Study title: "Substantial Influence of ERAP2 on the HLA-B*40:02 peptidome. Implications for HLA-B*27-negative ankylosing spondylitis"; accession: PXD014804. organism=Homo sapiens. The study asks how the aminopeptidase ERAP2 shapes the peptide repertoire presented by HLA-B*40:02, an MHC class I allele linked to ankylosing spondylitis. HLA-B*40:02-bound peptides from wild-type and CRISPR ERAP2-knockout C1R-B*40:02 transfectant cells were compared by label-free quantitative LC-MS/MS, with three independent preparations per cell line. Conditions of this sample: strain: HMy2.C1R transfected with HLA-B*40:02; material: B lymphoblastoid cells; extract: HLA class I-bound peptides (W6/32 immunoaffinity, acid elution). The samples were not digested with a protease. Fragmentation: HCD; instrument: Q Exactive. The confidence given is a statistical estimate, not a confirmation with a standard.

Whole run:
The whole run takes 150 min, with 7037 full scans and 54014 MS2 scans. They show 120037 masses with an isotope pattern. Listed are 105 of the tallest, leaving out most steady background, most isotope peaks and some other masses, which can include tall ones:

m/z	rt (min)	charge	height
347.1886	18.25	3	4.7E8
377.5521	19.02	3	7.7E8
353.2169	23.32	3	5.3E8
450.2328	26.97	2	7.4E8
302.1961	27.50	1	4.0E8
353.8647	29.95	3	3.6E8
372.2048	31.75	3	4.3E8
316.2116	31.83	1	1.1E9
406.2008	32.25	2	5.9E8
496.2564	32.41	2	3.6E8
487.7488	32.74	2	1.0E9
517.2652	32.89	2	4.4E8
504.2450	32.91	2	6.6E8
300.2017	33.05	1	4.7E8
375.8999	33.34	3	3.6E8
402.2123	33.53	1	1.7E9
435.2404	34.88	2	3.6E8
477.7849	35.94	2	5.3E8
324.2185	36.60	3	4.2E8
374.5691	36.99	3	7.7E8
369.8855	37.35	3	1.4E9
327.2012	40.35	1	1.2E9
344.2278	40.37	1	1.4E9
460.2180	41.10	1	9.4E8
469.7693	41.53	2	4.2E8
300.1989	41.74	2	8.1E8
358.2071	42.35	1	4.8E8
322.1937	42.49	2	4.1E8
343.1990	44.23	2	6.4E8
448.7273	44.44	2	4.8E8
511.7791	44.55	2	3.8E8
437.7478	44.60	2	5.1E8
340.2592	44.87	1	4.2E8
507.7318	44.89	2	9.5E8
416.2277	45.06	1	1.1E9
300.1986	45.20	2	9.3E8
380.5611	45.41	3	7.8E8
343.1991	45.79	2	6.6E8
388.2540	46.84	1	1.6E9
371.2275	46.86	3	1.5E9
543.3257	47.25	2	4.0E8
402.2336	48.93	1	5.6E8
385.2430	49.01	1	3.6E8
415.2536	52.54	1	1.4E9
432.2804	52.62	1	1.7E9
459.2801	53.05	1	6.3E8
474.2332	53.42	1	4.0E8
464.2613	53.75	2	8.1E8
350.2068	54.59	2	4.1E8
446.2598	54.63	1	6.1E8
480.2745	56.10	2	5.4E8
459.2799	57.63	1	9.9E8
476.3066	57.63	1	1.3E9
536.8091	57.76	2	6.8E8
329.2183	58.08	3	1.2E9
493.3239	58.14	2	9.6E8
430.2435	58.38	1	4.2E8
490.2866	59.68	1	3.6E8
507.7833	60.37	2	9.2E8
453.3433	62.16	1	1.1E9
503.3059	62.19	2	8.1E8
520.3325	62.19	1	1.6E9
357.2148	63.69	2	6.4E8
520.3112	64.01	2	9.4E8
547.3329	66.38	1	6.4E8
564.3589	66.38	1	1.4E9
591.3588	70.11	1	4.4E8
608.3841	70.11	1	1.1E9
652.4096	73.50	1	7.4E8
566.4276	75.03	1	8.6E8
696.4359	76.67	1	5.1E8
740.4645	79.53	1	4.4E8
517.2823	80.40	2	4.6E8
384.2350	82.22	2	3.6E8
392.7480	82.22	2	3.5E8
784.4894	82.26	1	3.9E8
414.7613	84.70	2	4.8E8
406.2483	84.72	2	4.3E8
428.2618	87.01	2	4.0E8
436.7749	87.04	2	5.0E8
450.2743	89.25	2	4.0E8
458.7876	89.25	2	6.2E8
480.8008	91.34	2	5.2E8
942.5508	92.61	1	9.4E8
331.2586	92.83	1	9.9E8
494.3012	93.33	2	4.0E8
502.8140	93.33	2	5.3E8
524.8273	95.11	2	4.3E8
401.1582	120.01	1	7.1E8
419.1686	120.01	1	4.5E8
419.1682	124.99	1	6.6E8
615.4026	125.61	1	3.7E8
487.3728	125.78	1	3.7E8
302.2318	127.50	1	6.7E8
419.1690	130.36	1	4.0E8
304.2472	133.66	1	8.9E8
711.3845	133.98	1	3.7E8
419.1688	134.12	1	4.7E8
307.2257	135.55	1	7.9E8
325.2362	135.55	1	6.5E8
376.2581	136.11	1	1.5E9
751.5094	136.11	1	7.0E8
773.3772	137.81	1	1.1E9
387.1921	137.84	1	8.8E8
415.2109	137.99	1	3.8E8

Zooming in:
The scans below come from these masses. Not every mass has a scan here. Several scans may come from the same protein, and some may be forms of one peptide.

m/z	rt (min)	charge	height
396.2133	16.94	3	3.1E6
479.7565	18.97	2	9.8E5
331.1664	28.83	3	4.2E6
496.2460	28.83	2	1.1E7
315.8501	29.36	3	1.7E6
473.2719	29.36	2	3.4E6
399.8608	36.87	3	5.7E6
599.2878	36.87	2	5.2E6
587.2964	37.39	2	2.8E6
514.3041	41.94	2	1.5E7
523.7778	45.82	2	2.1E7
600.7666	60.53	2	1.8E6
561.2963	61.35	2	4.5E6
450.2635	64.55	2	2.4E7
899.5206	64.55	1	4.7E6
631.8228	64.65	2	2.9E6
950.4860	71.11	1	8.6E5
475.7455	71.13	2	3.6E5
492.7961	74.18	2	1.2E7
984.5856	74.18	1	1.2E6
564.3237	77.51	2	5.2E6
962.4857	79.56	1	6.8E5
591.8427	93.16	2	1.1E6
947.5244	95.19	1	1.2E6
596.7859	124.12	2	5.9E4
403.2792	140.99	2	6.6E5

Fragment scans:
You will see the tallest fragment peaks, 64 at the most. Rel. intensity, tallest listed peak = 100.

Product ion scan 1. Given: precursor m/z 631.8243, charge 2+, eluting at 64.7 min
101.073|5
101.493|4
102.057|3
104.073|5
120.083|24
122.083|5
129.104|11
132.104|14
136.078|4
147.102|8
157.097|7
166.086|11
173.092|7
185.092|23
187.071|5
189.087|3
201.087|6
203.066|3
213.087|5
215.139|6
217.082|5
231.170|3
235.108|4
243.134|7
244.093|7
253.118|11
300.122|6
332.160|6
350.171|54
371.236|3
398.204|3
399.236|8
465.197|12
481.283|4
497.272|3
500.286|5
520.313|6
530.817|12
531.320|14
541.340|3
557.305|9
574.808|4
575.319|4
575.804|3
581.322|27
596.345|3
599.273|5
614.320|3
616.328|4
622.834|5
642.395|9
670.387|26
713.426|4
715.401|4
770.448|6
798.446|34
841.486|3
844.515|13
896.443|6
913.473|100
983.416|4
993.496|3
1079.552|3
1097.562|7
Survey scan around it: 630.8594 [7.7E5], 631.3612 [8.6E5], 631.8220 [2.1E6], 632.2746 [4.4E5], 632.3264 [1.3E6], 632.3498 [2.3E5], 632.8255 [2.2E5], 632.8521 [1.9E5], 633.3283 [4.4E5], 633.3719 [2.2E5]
Peptide candidates: {"REITGIQDPSF": "99%"}
Source protein: Ubiquitin carboxyl-terminal hydrolase 28 (USP28, Q96RU2)
Ions assigned: 120.08 is Imm-F, 157.10 is internal-PS-CO, 166.09 is y1, 185.09 is internal-PS, 213.09 is internal-DP, 215.14 is internal-IT, 235.11 is y2-H2O, 243.13 is internal-EI, 244.09 is internal-QD, 253.12 is y2, 332.16 is y3-H2O, 350.17 is y3, 371.24 is a3, 399.24 is b3, 465.20 is y4, 500.29 is b4, 557.31 is b5, 642.40 is a6, 670.39 is b6, 770.45 is a7, 798.45 is b7, 896.44 is b8-NH3, 913.47 is b8, 993.50 is b9-NH3, 1079.55 is b10-H2O, 1097.56 is b10

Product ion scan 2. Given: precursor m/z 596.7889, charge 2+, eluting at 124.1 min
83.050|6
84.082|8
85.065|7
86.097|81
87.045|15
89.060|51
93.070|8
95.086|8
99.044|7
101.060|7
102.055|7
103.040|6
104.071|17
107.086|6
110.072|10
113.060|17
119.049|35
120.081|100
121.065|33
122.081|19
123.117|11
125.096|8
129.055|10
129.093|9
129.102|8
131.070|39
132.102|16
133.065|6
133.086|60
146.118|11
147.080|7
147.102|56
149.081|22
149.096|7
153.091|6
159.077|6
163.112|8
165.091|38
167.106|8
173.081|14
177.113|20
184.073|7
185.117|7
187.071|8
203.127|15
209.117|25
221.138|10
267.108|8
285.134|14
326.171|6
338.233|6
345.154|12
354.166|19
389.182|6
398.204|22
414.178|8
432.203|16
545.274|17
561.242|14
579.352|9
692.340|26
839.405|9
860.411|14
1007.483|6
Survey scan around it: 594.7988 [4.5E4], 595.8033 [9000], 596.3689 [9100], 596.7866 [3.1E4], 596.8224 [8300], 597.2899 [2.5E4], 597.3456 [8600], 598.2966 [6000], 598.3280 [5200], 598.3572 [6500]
Peptide candidates: {"(pyro)-QELFFFHEL": "99%"}
Source protein: Threonine--tRNA ligase, mitochondrial (TARS2, Q9BW92)
Ions assigned: 86.10 is Imm-L/I, 102.06 is Imm-E, 110.07 is Imm-H, 120.08 is Imm-F, 132.10 is y1, 326.17 is a3, 354.17 is b3, 398.20 is y3, 414.18 is internal-FHE, 432.20 is internal-FFH, 545.27 is y4, 561.24 is internal-FFHE, 692.34 is y5, 839.41 is y6

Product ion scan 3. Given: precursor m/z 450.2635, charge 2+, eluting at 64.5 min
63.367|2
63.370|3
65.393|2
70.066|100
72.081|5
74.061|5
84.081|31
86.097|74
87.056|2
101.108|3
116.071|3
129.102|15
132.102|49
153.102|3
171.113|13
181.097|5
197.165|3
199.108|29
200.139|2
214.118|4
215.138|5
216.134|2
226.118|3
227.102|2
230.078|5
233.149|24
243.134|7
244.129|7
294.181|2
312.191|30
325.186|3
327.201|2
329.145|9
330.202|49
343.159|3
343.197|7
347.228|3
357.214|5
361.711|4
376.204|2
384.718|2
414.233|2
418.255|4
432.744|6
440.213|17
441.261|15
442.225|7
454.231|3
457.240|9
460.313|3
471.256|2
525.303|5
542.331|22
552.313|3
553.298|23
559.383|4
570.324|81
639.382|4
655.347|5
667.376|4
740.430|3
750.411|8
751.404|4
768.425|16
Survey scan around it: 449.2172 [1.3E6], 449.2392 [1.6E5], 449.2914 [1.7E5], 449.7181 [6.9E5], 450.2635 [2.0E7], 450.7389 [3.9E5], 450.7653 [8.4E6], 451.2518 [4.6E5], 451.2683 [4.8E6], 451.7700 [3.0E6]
Peptide candidates: {"KDVNIPTL": "99%"}
Source protein: Disks large-associated protein 5 (DLGAP5, Q15398)
Ions assigned: 70.07 is Imm-P, 72.08 is Imm-V, 74.06 is Imm-T, 84.08 is Imm-K-NH3, 86.10 is Imm-L/I, 87.06 is Imm-N, 101.11 is a1, 132.10 is y1, 171.11 is internal-PT-CO, 181.10 is internal-PT-H2O, 199.11 is internal-PT, 214.12 is internal-VN, 215.14 is y2-H2O, 216.13 is a2, 226.12 is b2-H2O, 227.10 is b2-NH3, 233.15 is y2, 244.13 is b2, 312.19 is y3-H2O, 325.19 is b3-H2O, 327.20 is internal-VNI, 329.15 is internal-DVN, 330.20 is y3, 343.20 is b3, 376.20 is b7-NH3 2+, 384.72 is b7 2+, 440.21 is b4-NH3, 441.26 is prec-H2O 2+, 457.24 is b4, 542.33 is a5, 552.31 is b5-H2O, 553.30 is b5-NH3, 570.32 is b5, 639.38 is a6, 667.38 is b6, 740.43 is a7, 750.41 is b7-H2O, 751.40 is b7-NH3, 768.43 is b7

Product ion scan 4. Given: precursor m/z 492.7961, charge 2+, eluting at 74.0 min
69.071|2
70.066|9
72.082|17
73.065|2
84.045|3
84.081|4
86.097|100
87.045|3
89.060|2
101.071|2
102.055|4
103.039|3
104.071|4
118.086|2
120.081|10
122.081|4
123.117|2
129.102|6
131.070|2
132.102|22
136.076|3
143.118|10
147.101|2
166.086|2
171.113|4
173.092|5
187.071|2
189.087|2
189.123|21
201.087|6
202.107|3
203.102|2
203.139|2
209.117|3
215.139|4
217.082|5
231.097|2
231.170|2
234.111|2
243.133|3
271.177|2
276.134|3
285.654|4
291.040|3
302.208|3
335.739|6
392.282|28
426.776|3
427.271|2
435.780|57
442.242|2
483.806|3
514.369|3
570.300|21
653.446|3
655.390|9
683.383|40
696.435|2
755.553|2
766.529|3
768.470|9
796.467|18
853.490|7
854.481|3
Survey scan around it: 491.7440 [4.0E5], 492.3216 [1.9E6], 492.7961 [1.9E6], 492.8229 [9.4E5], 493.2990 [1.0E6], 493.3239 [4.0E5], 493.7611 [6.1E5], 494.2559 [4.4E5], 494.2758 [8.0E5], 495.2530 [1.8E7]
Peptide candidates: {"REVGQLIGL": "95%", "LQGRDIIGL": "5%"}
Source protein: Zinc finger and SCAN domain-containing protein 2 (ZSCAN2, Q7Z7L9)
Ions assigned for the leading candidate: 72.08 is Imm-V, 84.05 is Imm-E-H2O, 86.10 is Imm-L/I, 101.07 is Imm-Q, 102.06 is Imm-E, 132.10 is y1, 171.11 is y2-H2O, 189.12 is y2, 285.65 is b5 2+, 302.21 is y3, 442.24 is b4, 570.30 is b5, 655.39 is a6, 683.38 is b6, 768.47 is a7, 796.47 is b7, 853.49 is b8

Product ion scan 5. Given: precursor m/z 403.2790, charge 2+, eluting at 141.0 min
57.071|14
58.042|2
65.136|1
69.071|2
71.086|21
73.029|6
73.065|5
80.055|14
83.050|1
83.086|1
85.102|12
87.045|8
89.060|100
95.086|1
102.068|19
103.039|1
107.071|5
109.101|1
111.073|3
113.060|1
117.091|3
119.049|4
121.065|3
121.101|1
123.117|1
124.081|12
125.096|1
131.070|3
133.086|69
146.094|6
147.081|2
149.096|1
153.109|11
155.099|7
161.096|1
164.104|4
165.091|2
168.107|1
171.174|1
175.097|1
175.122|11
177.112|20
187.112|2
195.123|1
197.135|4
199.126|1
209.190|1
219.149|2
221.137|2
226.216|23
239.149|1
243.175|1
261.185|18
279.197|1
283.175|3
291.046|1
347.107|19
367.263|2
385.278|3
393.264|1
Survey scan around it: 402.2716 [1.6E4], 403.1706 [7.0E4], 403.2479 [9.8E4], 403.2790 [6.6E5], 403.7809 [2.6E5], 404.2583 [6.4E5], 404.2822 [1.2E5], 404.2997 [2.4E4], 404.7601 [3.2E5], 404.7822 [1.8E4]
Peptide candidates: unidentified

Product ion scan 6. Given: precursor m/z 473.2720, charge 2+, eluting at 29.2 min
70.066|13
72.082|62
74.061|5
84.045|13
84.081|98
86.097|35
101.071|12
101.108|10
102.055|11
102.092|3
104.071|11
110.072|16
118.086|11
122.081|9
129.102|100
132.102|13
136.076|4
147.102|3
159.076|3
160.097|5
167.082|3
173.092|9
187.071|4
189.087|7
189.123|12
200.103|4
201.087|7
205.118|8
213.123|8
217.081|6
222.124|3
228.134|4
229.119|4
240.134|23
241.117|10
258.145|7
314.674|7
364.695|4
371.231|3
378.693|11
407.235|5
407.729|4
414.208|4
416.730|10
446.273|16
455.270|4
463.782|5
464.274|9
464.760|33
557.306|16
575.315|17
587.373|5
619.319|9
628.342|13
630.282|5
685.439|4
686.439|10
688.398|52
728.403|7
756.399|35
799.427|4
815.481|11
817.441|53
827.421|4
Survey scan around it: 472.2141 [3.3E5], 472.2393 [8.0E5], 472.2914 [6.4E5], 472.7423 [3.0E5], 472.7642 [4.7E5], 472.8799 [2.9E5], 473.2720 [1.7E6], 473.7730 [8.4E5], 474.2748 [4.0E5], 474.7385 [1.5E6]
Peptide candidates: {"KELESRAL": "99%"}
Source protein: Cell division cycle and apoptosis regulator protein 1 (CCAR1, Q8IX12)
Ions assigned: 84.05 is Imm-E-H2O, 84.08 is Imm-K-NH3, 86.10 is Imm-L/I, 101.11 is a1, 102.06 is Imm-E, 132.10 is y1, 240.13 is b2-H2O, 241.12 is b2-NH3, 258.15 is b2, 371.23 is b3, 407.73 is b7 2+, 446.27 is y4, 464.76 is prec-NH3 2+, 557.31 is y5-H2O, 575.32 is y5, 688.40 is y6, 799.43 is y7-H2O, 817.44 is y7

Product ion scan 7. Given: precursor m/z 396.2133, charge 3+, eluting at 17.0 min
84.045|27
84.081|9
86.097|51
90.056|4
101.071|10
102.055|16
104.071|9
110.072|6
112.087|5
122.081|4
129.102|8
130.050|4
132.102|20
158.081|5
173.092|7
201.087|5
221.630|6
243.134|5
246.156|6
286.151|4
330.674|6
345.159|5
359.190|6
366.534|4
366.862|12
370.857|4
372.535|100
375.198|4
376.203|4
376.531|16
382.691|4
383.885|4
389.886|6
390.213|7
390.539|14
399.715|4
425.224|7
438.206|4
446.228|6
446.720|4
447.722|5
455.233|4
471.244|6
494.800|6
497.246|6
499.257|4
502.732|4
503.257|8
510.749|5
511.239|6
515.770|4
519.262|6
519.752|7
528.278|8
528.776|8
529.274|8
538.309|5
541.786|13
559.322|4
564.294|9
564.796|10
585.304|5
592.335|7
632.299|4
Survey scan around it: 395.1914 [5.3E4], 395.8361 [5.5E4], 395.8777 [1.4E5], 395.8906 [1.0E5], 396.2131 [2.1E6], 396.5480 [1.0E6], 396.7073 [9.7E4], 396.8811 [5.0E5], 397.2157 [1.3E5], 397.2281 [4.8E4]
Peptide candidates: {"RERLEQERA": "99%"}
Source protein: Rho guanine nucleotide exchange factor 18 (ARHGEF18, Q6ZSZ5)
Ions assigned: 84.05 is Imm-E-H2O, 86.10 is Imm-L/I, 90.06 is y1, 101.07 is Imm-Q, 102.06 is Imm-E, 112.09 is Imm-R-NH3, 221.63 is b3 2+, 246.16 is y2, 286.15 is b2, 375.20 is y3, 390.21 is prec-H2O 3+, 390.54 is prec-NH3 3+, 425.22 is b3-NH3, 471.24 is b7 2+, 503.26 is y4, 515.77 is y8 2+, 528.28 is internal-ERLE, 538.31 is b4-NH3, 632.30 is y5

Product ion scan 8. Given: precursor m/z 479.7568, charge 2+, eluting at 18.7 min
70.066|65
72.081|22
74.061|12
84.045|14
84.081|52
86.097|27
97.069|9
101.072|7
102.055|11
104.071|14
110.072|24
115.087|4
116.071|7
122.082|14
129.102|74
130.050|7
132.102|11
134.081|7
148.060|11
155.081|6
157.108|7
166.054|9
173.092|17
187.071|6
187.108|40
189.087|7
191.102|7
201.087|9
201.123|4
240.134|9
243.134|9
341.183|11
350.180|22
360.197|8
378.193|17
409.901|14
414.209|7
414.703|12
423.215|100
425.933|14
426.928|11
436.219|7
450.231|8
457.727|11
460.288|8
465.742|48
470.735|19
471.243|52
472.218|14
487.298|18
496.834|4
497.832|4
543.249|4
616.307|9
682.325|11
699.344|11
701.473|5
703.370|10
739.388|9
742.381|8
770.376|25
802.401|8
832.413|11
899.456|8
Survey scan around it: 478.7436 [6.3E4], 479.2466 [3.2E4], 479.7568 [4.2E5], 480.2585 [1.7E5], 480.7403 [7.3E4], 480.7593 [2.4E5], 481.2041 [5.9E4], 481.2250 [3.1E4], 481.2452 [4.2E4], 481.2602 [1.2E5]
Peptide candidates: {"REGEARQL": "98%"}
Source protein: Rho guanine nucleotide exchange factor 18 (ARHGEF18, Q6ZSZ5)
Ions assigned: 84.05 is Imm-E-H2O, 86.10 is Imm-L/I, 101.07 is Imm-Q, 102.06 is Imm-E, 132.10 is y1, 243.13 is y2-NH3, 350.18 is b6 2+, 414.21 is b7 2+, 471.24 is prec-NH3 2+, 472.22 is b4, 487.30 is y4, 543.25 is b5, 682.33 is b6-NH3, 699.34 is b6, 802.40 is y7

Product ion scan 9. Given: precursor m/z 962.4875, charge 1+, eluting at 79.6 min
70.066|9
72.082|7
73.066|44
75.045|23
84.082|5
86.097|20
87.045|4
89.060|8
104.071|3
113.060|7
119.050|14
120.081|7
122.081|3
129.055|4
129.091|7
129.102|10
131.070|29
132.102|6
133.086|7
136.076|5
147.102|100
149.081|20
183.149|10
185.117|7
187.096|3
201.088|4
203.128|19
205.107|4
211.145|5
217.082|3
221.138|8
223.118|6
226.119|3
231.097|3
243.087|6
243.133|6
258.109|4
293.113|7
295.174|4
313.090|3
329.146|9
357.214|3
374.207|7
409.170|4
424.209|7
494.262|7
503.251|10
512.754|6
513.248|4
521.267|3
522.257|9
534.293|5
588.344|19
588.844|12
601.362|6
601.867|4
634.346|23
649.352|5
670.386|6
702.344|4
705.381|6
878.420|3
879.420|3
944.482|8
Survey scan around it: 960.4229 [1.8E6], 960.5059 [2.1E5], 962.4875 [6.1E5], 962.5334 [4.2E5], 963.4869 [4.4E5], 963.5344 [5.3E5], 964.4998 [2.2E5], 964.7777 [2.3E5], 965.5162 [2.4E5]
Peptide candidates: {"QEAPIYEL": "99%"}
Source protein: Caspase-8 (CASP8, Q14790)
Ions assigned: 70.07 is Imm-P, 86.10 is Imm-L/I, 132.10 is y1, 136.08 is Imm-Y, 243.13 is y2-H2O, 258.11 is b2, 329.15 is b3, 409.17 is b4-NH3, 424.21 is y3, 521.27 is b5-H2O, 522.26 is b5-NH3, 634.35 is y5, 702.34 is b6, 705.38 is y6, 944.48 is prec-H2O

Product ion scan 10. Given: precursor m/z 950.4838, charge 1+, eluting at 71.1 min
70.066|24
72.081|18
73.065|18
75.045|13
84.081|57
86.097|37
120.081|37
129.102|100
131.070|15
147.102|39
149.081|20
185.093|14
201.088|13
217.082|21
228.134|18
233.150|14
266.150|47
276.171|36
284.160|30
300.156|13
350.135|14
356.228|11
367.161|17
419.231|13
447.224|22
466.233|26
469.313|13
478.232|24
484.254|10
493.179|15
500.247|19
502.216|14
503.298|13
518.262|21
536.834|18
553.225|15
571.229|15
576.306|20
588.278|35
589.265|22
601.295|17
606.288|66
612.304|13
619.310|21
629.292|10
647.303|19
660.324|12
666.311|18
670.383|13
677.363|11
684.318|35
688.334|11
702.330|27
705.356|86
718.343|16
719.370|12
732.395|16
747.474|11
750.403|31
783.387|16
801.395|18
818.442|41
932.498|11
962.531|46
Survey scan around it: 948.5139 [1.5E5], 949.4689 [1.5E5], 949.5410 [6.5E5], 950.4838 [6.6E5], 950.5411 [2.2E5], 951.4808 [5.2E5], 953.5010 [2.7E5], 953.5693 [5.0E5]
Peptide candidates: {"AEPSVYATL": "90%"}
Source protein: Leukocyte immunoglobulin-like receptor subfamily B member 4 (LILRB4, Q8NHJ6)
Ions assigned: 70.07 is Imm-P, 72.08 is Imm-V, 86.10 is Imm-L/I, 201.09 is b2, 233.15 is y2, 367.16 is b4-H2O, 466.23 is b5-H2O, 619.31 is a6, 629.29 is b6-H2O, 647.30 is b6, 718.34 is b7, 732.40 is y7-H2O, 750.40 is y7

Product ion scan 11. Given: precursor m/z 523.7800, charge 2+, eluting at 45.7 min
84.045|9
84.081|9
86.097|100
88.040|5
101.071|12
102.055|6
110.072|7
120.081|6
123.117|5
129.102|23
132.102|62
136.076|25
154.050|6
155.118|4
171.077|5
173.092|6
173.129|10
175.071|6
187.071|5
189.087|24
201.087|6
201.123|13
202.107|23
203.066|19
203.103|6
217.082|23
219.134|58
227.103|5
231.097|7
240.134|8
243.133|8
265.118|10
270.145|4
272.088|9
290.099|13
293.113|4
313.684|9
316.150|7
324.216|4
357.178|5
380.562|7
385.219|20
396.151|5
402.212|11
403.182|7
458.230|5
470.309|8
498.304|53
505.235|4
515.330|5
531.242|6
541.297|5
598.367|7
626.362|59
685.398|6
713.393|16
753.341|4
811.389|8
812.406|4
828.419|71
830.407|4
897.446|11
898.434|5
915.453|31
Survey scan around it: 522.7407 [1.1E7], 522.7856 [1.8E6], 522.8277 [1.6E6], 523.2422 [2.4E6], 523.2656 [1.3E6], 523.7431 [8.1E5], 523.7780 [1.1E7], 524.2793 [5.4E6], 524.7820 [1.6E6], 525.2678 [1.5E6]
Peptide candidates: {"REVIQSDSL": "99%"}
Source protein: Protein disulfide-isomerase A6 (PDIA6, Q15084)
Ions assigned: 84.05 is Imm-E-H2O, 86.10 is Imm-L/I, 88.04 is Imm-D, 101.07 is Imm-Q, 102.06 is Imm-E, 132.10 is y1, 175.07 is internal-SD-CO, 201.12 is y2-H2O, 203.07 is internal-SD, 219.13 is y2, 272.09 is internal-SDS-H2O, 290.10 is internal-SDS, 313.68 is b5 2+, 316.15 is y3-H2O, 385.22 is b3, 403.18 is y4-H2O, 458.23 is b8 2+, 470.31 is a4, 498.30 is b4, 531.24 is y5-H2O, 598.37 is a5, 626.36 is b5, 685.40 is a6, 713.39 is b6, 811.39 is b7-NH3, 828.42 is b7, 897.45 is b8-H2O, 898.43 is b8-NH3, 915.45 is b8

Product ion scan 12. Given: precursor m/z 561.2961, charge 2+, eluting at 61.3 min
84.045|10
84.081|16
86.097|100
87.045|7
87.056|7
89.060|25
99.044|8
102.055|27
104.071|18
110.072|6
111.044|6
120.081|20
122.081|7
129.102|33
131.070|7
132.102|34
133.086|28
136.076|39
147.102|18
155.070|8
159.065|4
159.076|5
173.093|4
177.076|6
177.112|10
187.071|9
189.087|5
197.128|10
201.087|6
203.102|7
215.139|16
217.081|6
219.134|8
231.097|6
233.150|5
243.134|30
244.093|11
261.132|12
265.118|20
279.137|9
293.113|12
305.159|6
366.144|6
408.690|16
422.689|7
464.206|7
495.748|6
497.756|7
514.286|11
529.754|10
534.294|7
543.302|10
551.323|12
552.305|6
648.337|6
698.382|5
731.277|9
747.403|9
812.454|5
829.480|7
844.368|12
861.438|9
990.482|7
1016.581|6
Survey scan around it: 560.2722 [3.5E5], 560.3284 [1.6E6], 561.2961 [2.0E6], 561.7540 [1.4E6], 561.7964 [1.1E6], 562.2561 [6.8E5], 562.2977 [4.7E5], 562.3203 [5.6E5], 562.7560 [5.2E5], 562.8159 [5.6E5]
Peptide candidates: {"YEKINVNEI": "99%"}
Source protein: Probable ATP-dependent RNA helicase DDX10 (DDX10, Q13206)
Ions assigned: 84.05 is Imm-E-H2O, 84.08 is Imm-K-NH3, 86.10 is Imm-L/I, 87.06 is Imm-N, 102.06 is Imm-E, 132.10 is y1, 136.08 is Imm-Y, 243.13 is y2-H2O, 265.12 is a2, 293.11 is b2, 495.75 is b8 2+, 534.29 is b4, 648.34 is b5, 747.40 is b6, 812.45 is y7-NH3, 829.48 is y7, 861.44 is b7, 990.48 is b8

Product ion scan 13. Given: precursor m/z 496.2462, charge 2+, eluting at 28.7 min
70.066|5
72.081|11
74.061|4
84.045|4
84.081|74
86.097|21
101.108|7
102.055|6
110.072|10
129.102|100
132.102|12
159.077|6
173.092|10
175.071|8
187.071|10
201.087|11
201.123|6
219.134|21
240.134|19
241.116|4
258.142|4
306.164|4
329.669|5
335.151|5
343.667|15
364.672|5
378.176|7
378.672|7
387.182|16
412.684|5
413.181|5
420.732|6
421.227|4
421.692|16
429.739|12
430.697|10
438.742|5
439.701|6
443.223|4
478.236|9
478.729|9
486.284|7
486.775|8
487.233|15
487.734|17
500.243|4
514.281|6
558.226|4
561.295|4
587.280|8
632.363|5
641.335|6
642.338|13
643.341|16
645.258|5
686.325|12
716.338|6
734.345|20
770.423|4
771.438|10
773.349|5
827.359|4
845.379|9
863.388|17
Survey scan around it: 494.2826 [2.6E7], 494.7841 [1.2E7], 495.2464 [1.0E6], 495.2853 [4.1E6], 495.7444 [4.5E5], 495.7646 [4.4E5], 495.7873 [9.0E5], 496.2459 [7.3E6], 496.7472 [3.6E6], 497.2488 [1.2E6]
Peptide candidates: {"KEFSGHSSL": "99%"}
Source protein: Zinc finger protein 766 (ZNF766, Q5HY98)
Ions assigned: 84.05 is Imm-E-H2O, 84.08 is Imm-K-NH3, 86.10 is Imm-L/I, 101.11 is a1, 102.06 is Imm-E, 110.07 is Imm-H, 132.10 is y1, 175.07 is internal-SS, 201.12 is y2-H2O, 219.13 is y2, 240.13 is b2-H2O, 241.12 is b2-NH3, 258.14 is b2, 306.16 is y3, 335.15 is b6-NH3 2+, 343.67 is b6 2+, 378.18 is b7-H2O 2+, 378.67 is b7-NH3 2+, 387.18 is b7 2+, 421.69 is b8-H2O 2+, 430.70 is b8 2+, 443.22 is y4, 487.23 is prec-H2O 2+, 487.73 is prec-NH3 2+, 500.24 is y5, 587.28 is y6, 686.33 is b6, 716.34 is y7-H2O, 734.35 is y7, 773.35 is b7, 845.38 is y8-H2O, 863.39 is y8

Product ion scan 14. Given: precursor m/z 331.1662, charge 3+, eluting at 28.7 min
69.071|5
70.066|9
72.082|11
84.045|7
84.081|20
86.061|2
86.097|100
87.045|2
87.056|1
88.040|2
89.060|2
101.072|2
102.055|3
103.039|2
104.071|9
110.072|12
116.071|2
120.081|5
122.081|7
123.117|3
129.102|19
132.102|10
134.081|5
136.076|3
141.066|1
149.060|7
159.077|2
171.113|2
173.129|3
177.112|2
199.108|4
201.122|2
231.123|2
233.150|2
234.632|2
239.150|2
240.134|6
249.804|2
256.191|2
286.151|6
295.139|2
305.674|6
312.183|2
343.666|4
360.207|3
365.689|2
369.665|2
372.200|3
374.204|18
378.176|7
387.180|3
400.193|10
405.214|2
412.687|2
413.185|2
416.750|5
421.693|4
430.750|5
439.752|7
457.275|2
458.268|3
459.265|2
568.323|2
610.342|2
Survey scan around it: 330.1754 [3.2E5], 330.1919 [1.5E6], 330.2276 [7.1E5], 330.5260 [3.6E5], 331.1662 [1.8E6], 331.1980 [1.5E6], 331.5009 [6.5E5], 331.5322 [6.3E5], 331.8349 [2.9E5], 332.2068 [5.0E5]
The same neutral mass as scan 13, in a different charge state and at about the same time. The peaks in common include scan 13's b6 2+, b7 2+ and y1.
Peptide candidates: {"KEFSGHSSL": "98%"}
Source protein: Zinc finger protein 766 (ZNF766, Q5HY98)
Ions assigned: 84.05 is Imm-E-H2O, 84.08 is Imm-K-NH3, 86.10 is Imm-L/I, 102.06 is Imm-E, 110.07 is Imm-H, 120.08 is Imm-F, 132.10 is y1, 201.12 is y2-H2O, 240.13 is b2-H2O, 343.67 is b6 2+, 378.18 is b7-H2O 2+, 387.18 is b7 2+, 405.21 is b3, 421.69 is b8-H2O 2+

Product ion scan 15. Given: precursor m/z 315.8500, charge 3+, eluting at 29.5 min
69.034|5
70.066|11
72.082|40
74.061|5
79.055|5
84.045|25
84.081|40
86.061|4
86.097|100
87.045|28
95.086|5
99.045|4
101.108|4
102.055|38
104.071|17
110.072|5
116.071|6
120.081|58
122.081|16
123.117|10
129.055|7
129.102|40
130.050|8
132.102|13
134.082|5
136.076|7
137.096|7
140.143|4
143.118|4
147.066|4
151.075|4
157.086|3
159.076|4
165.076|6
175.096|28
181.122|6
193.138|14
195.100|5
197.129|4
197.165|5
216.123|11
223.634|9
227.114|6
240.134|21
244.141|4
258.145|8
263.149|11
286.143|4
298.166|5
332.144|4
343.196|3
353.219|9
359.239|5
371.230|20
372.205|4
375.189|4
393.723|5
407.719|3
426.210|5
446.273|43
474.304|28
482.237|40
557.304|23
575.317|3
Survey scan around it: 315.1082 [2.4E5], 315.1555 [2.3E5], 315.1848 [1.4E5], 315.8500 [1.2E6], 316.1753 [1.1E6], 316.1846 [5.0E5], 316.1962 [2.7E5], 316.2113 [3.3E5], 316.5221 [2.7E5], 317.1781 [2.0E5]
Same neutral mass as scan 6, in a different charge state and at about the same time. The peaks in common include that scan's b2, b3, y1, y4 and y5.
Peptide candidates: {"KELESRAL": "99%"}
Source protein: Cell division cycle and apoptosis regulator protein 1 (CCAR1, Q8IX12)
Ions assigned: 84.05 is Imm-E-H2O, 84.08 is Imm-K-NH3, 86.10 is Imm-L/I, 101.11 is a1, 102.06 is Imm-E, 132.10 is y1, 240.13 is b2-H2O, 258.15 is b2, 353.22 is b3-H2O, 359.24 is y3, 371.23 is b3, 372.21 is b6 2+, 446.27 is y4, 557.30 is y5-H2O, 575.32 is y5

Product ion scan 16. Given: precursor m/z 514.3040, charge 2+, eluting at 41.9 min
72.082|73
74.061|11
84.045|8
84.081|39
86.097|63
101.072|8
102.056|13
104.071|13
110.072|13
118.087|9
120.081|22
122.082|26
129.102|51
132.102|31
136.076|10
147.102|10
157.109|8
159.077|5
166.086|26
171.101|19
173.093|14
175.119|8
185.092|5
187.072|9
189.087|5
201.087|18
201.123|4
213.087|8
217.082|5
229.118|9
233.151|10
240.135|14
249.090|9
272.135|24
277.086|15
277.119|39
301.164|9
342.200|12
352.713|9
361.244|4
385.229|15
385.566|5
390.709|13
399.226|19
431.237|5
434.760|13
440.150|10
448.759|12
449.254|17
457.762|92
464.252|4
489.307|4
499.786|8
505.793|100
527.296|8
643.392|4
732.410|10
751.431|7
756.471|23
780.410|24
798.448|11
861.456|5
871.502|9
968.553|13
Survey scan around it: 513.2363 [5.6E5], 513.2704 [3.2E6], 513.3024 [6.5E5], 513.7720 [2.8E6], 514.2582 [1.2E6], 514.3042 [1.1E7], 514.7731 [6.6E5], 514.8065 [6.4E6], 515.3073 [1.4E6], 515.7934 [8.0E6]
Peptide candidates: {"RDLAARNVL": "70%", "RDIAARNVL": "25%"}
Source protein: Tyrosine-protein kinase JAK1 (JAK1, P23458) (or a close relative)
Ions assigned for the leading candidate: 72.08 is Imm-V, 86.10 is Imm-L/I, 132.10 is y1, 272.14 is b2, 342.20 is b6 2+, 390.71 is b7-NH3 2+, 399.23 is b7 2+, 448.76 is b8 2+, 505.79 is prec-NH3 2+, 527.30 is b5, 643.39 is y6, 756.47 is y7, 780.41 is b7-NH3, 871.50 is y8

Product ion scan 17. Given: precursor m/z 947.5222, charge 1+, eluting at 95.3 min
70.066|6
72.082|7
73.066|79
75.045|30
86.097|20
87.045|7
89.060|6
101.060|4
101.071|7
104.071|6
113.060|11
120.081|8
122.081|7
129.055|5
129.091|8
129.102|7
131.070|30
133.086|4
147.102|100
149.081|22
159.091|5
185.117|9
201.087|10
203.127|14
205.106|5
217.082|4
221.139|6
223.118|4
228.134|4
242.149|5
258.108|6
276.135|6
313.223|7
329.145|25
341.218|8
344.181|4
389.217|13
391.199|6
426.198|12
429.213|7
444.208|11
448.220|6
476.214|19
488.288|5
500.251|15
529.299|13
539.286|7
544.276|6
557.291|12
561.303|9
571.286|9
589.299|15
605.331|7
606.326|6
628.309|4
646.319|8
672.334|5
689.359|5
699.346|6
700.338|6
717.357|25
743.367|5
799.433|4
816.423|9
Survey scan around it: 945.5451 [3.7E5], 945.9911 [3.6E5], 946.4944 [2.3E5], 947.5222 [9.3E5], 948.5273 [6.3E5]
Peptide candidates: {"AEQFLGAVL": "95%"}
Source protein: Threonine--tRNA ligase, mitochondrial (TARS2, Q9BW92)
Ions assigned: 72.08 is Imm-V, 86.10 is Imm-L/I, 101.07 is Imm-Q, 120.08 is Imm-F, 201.09 is b2, 228.13 is internal-GAV, 242.15 is internal-LGA, 329.15 is b3, 341.22 is y4-H2O, 389.22 is internal-QFL, 448.22 is a4, 476.21 is b4, 571.29 is b5-H2O, 589.30 is b5, 628.31 is b6-H2O, 646.32 is b6, 689.36 is a7, 699.35 is b7-H2O, 717.36 is b7, 816.42 is b8
Looks chimeric with: SELGGIWSV [z=1] - 217.08 is b2, 391.20 is y3, 444.21 is b5, 557.29 is b6, 561.30 is y5

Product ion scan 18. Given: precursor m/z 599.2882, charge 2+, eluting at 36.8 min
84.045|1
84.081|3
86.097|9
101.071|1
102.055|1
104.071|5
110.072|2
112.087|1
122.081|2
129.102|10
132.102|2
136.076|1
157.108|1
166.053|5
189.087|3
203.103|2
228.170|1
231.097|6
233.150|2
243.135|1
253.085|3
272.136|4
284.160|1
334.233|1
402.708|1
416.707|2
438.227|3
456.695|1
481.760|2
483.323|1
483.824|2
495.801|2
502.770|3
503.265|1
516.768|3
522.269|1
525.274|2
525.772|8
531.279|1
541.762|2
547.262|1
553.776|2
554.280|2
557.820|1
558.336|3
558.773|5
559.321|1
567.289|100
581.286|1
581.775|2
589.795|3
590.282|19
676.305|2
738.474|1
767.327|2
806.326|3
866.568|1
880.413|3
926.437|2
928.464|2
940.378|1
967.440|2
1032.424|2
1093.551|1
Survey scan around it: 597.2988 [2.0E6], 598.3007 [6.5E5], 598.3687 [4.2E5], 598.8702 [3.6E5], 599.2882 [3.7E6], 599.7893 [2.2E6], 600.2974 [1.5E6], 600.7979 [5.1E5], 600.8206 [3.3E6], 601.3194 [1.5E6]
Peptide candidates: {"RDFQERLSM(ox)": "99%"}
Source protein: Rho guanine nucleotide exchange factor 18 (ARHGEF18, Q6ZSZ5)
Ions assigned: 84.05 is Imm-E-H2O, 86.10 is Imm-L/I, 101.07 is Imm-Q, 102.06 is Imm-E, 112.09 is Imm-R-NH3, 166.05 is y1, 189.09 is y2-CH4SO, 253.09 is y2, 272.14 is b2, 416.71 is b6 2+, 516.77 is b8 2+, 522.27 is y4, 547.26 is b4, 567.29 is prec-CH4SO 2+, 590.28 is prec-H2O 2+, 676.31 is b5, 926.44 is y7, 928.46 is b7-NH3

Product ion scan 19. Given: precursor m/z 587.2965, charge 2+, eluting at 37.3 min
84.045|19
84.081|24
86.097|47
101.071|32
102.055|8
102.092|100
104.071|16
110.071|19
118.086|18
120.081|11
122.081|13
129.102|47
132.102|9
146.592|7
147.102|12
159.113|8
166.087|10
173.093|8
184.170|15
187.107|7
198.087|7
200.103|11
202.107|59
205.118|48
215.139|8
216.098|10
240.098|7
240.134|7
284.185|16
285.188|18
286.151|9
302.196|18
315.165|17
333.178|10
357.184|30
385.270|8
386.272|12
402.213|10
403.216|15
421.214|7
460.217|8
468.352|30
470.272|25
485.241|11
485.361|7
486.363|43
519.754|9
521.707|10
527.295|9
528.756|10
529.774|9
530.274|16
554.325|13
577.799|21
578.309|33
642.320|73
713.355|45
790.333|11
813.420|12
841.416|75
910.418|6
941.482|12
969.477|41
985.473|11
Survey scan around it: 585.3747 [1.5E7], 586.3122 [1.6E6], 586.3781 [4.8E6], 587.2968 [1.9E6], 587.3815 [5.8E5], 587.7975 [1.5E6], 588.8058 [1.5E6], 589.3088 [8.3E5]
Peptide candidates: {"REALGDAQQSV": "99%"}
Source protein: DnaJ homolog subfamily C member 7 (DNAJC7, Q99615)
Ions assigned: 84.05 is Imm-E-H2O, 86.10 is Imm-L/I, 101.07 is Imm-Q, 102.06 is Imm-E, 118.09 is y1, 187.11 is y2-H2O, 205.12 is y2, 286.15 is b2, 315.17 is y3-H2O, 333.18 is y3, 357.18 is b3, 421.21 is b8 2+, 470.27 is b4, 485.24 is b9 2+, 519.75 is b10-H2O 2+, 527.30 is b5, 528.76 is b10 2+, 642.32 is b6, 713.36 is b7, 813.42 is a8, 841.42 is b8, 941.48 is a9, 969.48 is b9

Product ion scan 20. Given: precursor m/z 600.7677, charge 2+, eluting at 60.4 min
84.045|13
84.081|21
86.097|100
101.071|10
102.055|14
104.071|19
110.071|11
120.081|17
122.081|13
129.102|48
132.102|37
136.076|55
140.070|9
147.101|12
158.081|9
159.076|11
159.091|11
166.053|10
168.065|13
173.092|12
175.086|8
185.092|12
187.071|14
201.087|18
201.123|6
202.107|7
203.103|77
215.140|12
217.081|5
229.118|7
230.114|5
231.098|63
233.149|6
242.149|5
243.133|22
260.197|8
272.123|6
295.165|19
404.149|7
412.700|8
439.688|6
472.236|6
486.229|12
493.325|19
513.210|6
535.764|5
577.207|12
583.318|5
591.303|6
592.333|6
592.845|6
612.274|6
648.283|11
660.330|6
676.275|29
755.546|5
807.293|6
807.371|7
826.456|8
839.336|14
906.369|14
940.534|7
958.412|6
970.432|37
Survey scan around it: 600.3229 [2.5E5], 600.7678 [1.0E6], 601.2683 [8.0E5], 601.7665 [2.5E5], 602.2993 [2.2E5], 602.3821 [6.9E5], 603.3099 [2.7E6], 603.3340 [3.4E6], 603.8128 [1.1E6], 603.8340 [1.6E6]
Peptide candidates: {"TEYM(ox)EHVYL": "99%"}
Source protein: Oxysterol-binding protein-related protein 2 (OSBPL2, Q9H1P3)
Ions assigned: 84.05 is Imm-E-H2O, 86.10 is Imm-L/I, 102.06 is Imm-E, 110.07 is Imm-H, 132.10 is y1, 136.08 is Imm-Y, 203.10 is a2, 231.10 is b2, 295.17 is y2, 404.15 is b6 2+, 513.21 is internal-M(ox)EHV, 577.21 is internal-YM(ox)EH, 660.33 is y5, 807.29 is b6, 807.37 is y6, 906.37 is b7, 970.43 is y7

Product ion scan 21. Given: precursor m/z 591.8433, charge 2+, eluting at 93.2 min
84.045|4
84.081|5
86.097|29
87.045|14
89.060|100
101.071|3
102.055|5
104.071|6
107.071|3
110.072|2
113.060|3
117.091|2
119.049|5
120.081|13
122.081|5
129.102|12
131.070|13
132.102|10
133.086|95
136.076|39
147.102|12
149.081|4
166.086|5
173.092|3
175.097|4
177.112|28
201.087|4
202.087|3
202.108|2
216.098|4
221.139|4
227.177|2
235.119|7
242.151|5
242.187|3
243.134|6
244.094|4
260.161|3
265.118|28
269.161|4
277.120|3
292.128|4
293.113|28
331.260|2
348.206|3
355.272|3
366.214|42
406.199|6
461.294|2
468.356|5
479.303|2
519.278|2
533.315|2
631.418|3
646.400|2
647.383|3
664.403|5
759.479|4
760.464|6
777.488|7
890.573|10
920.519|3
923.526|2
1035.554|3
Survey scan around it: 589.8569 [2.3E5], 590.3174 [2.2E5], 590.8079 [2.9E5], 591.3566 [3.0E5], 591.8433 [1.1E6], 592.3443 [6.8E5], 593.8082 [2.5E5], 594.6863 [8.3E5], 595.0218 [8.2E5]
Peptide candidates: {"YEILKIYQL": "99%"}
Source protein: Caspase-8 (CASP8, Q14790)
Ions assigned: 84.05 is Imm-E-H2O, 84.08 is Imm-K-NH3, 86.10 is Imm-L/I, 101.07 is Imm-Q, 102.06 is Imm-E, 132.10 is y1, 136.08 is Imm-Y, 242.15 is y2-H2O, 243.13 is y2-NH3, 260.16 is y2, 265.12 is a2, 293.11 is b2, 355.27 is internal-ILK, 406.20 is b3, 468.36 is internal-ILKI, 519.28 is b4, 647.38 is b5, 664.40 is y5, 760.46 is b6, 777.49 is y6, 890.57 is y7, 923.53 is b7

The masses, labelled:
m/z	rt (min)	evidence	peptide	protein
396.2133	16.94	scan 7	RERLEQERA	ARHGEF18
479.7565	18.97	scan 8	REGEARQL	ARHGEF18
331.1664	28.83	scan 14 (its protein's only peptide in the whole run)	KEFSGHSSL	ZNF766 (rests on one peptide)
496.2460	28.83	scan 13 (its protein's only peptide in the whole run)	KEFSGHSSL	ZNF766 (rests on one peptide)
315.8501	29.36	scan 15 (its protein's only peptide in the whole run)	KELESRAL	CCAR1 (rests on one peptide)
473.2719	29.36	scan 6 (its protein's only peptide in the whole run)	KELESRAL	CCAR1 (rests on one peptide)
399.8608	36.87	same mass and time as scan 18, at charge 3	RDFQERLSM(ox)	ARHGEF18
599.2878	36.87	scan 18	RDFQERLSM(ox)	ARHGEF18
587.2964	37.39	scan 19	REALGDAQQSV	DNAJC7
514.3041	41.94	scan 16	RDLAARNVL (I or L uncertain)	JAK1 (or a close relative)
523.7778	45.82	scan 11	REVIQSDSL	PDIA6
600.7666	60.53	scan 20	TEYM(ox)EHVYL	OSBPL2
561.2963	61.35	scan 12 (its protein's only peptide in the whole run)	YEKINVNEI	DDX10 (rests on one peptide)
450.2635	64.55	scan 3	KDVNIPTL	DLGAP5
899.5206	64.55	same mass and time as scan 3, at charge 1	KDVNIPTL	DLGAP5
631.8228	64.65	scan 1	REITGIQDPSF	USP28
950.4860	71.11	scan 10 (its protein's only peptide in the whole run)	AEPSVYATL	LILRB4 (rests on one peptide)
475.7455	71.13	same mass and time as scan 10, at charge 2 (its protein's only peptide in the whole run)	AEPSVYATL	LILRB4 (rests on one peptide)
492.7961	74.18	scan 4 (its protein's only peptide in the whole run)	REVGQLIGL	ZSCAN2 (rests on one peptide)
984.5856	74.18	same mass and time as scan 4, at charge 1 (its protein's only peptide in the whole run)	REVGQLIGL	ZSCAN2 (rests on one peptide)
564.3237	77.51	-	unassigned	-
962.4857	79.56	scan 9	QEAPIYEL	CASP8
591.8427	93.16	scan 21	YEILKIYQL	CASP8
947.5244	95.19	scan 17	AEQFLGAVL	TARS2
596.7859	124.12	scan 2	(pyro)-QELFFFHEL	TARS2
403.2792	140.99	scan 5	unassigned	-

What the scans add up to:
- Scans 2 and 17: 2 peptides of Threonine--tRNA ligase, mitochondrial (TARS2, Q9BW92). These scans cover residues 143-151 and 309-317 of its 718 residues.
- Scans 7, 8 and 18: 3 peptides of Rho guanine nucleotide exchange factor 18 (ARHGEF18, Q6ZSZ5). These scans cover residues 814-822 and 1091-1107 of its 1361 residues.
- Scans 9 and 21: 2 peptides of Caspase-8 (CASP8, Q14790). These scans cover residues 293-301 and 329-336 of its 479 residues.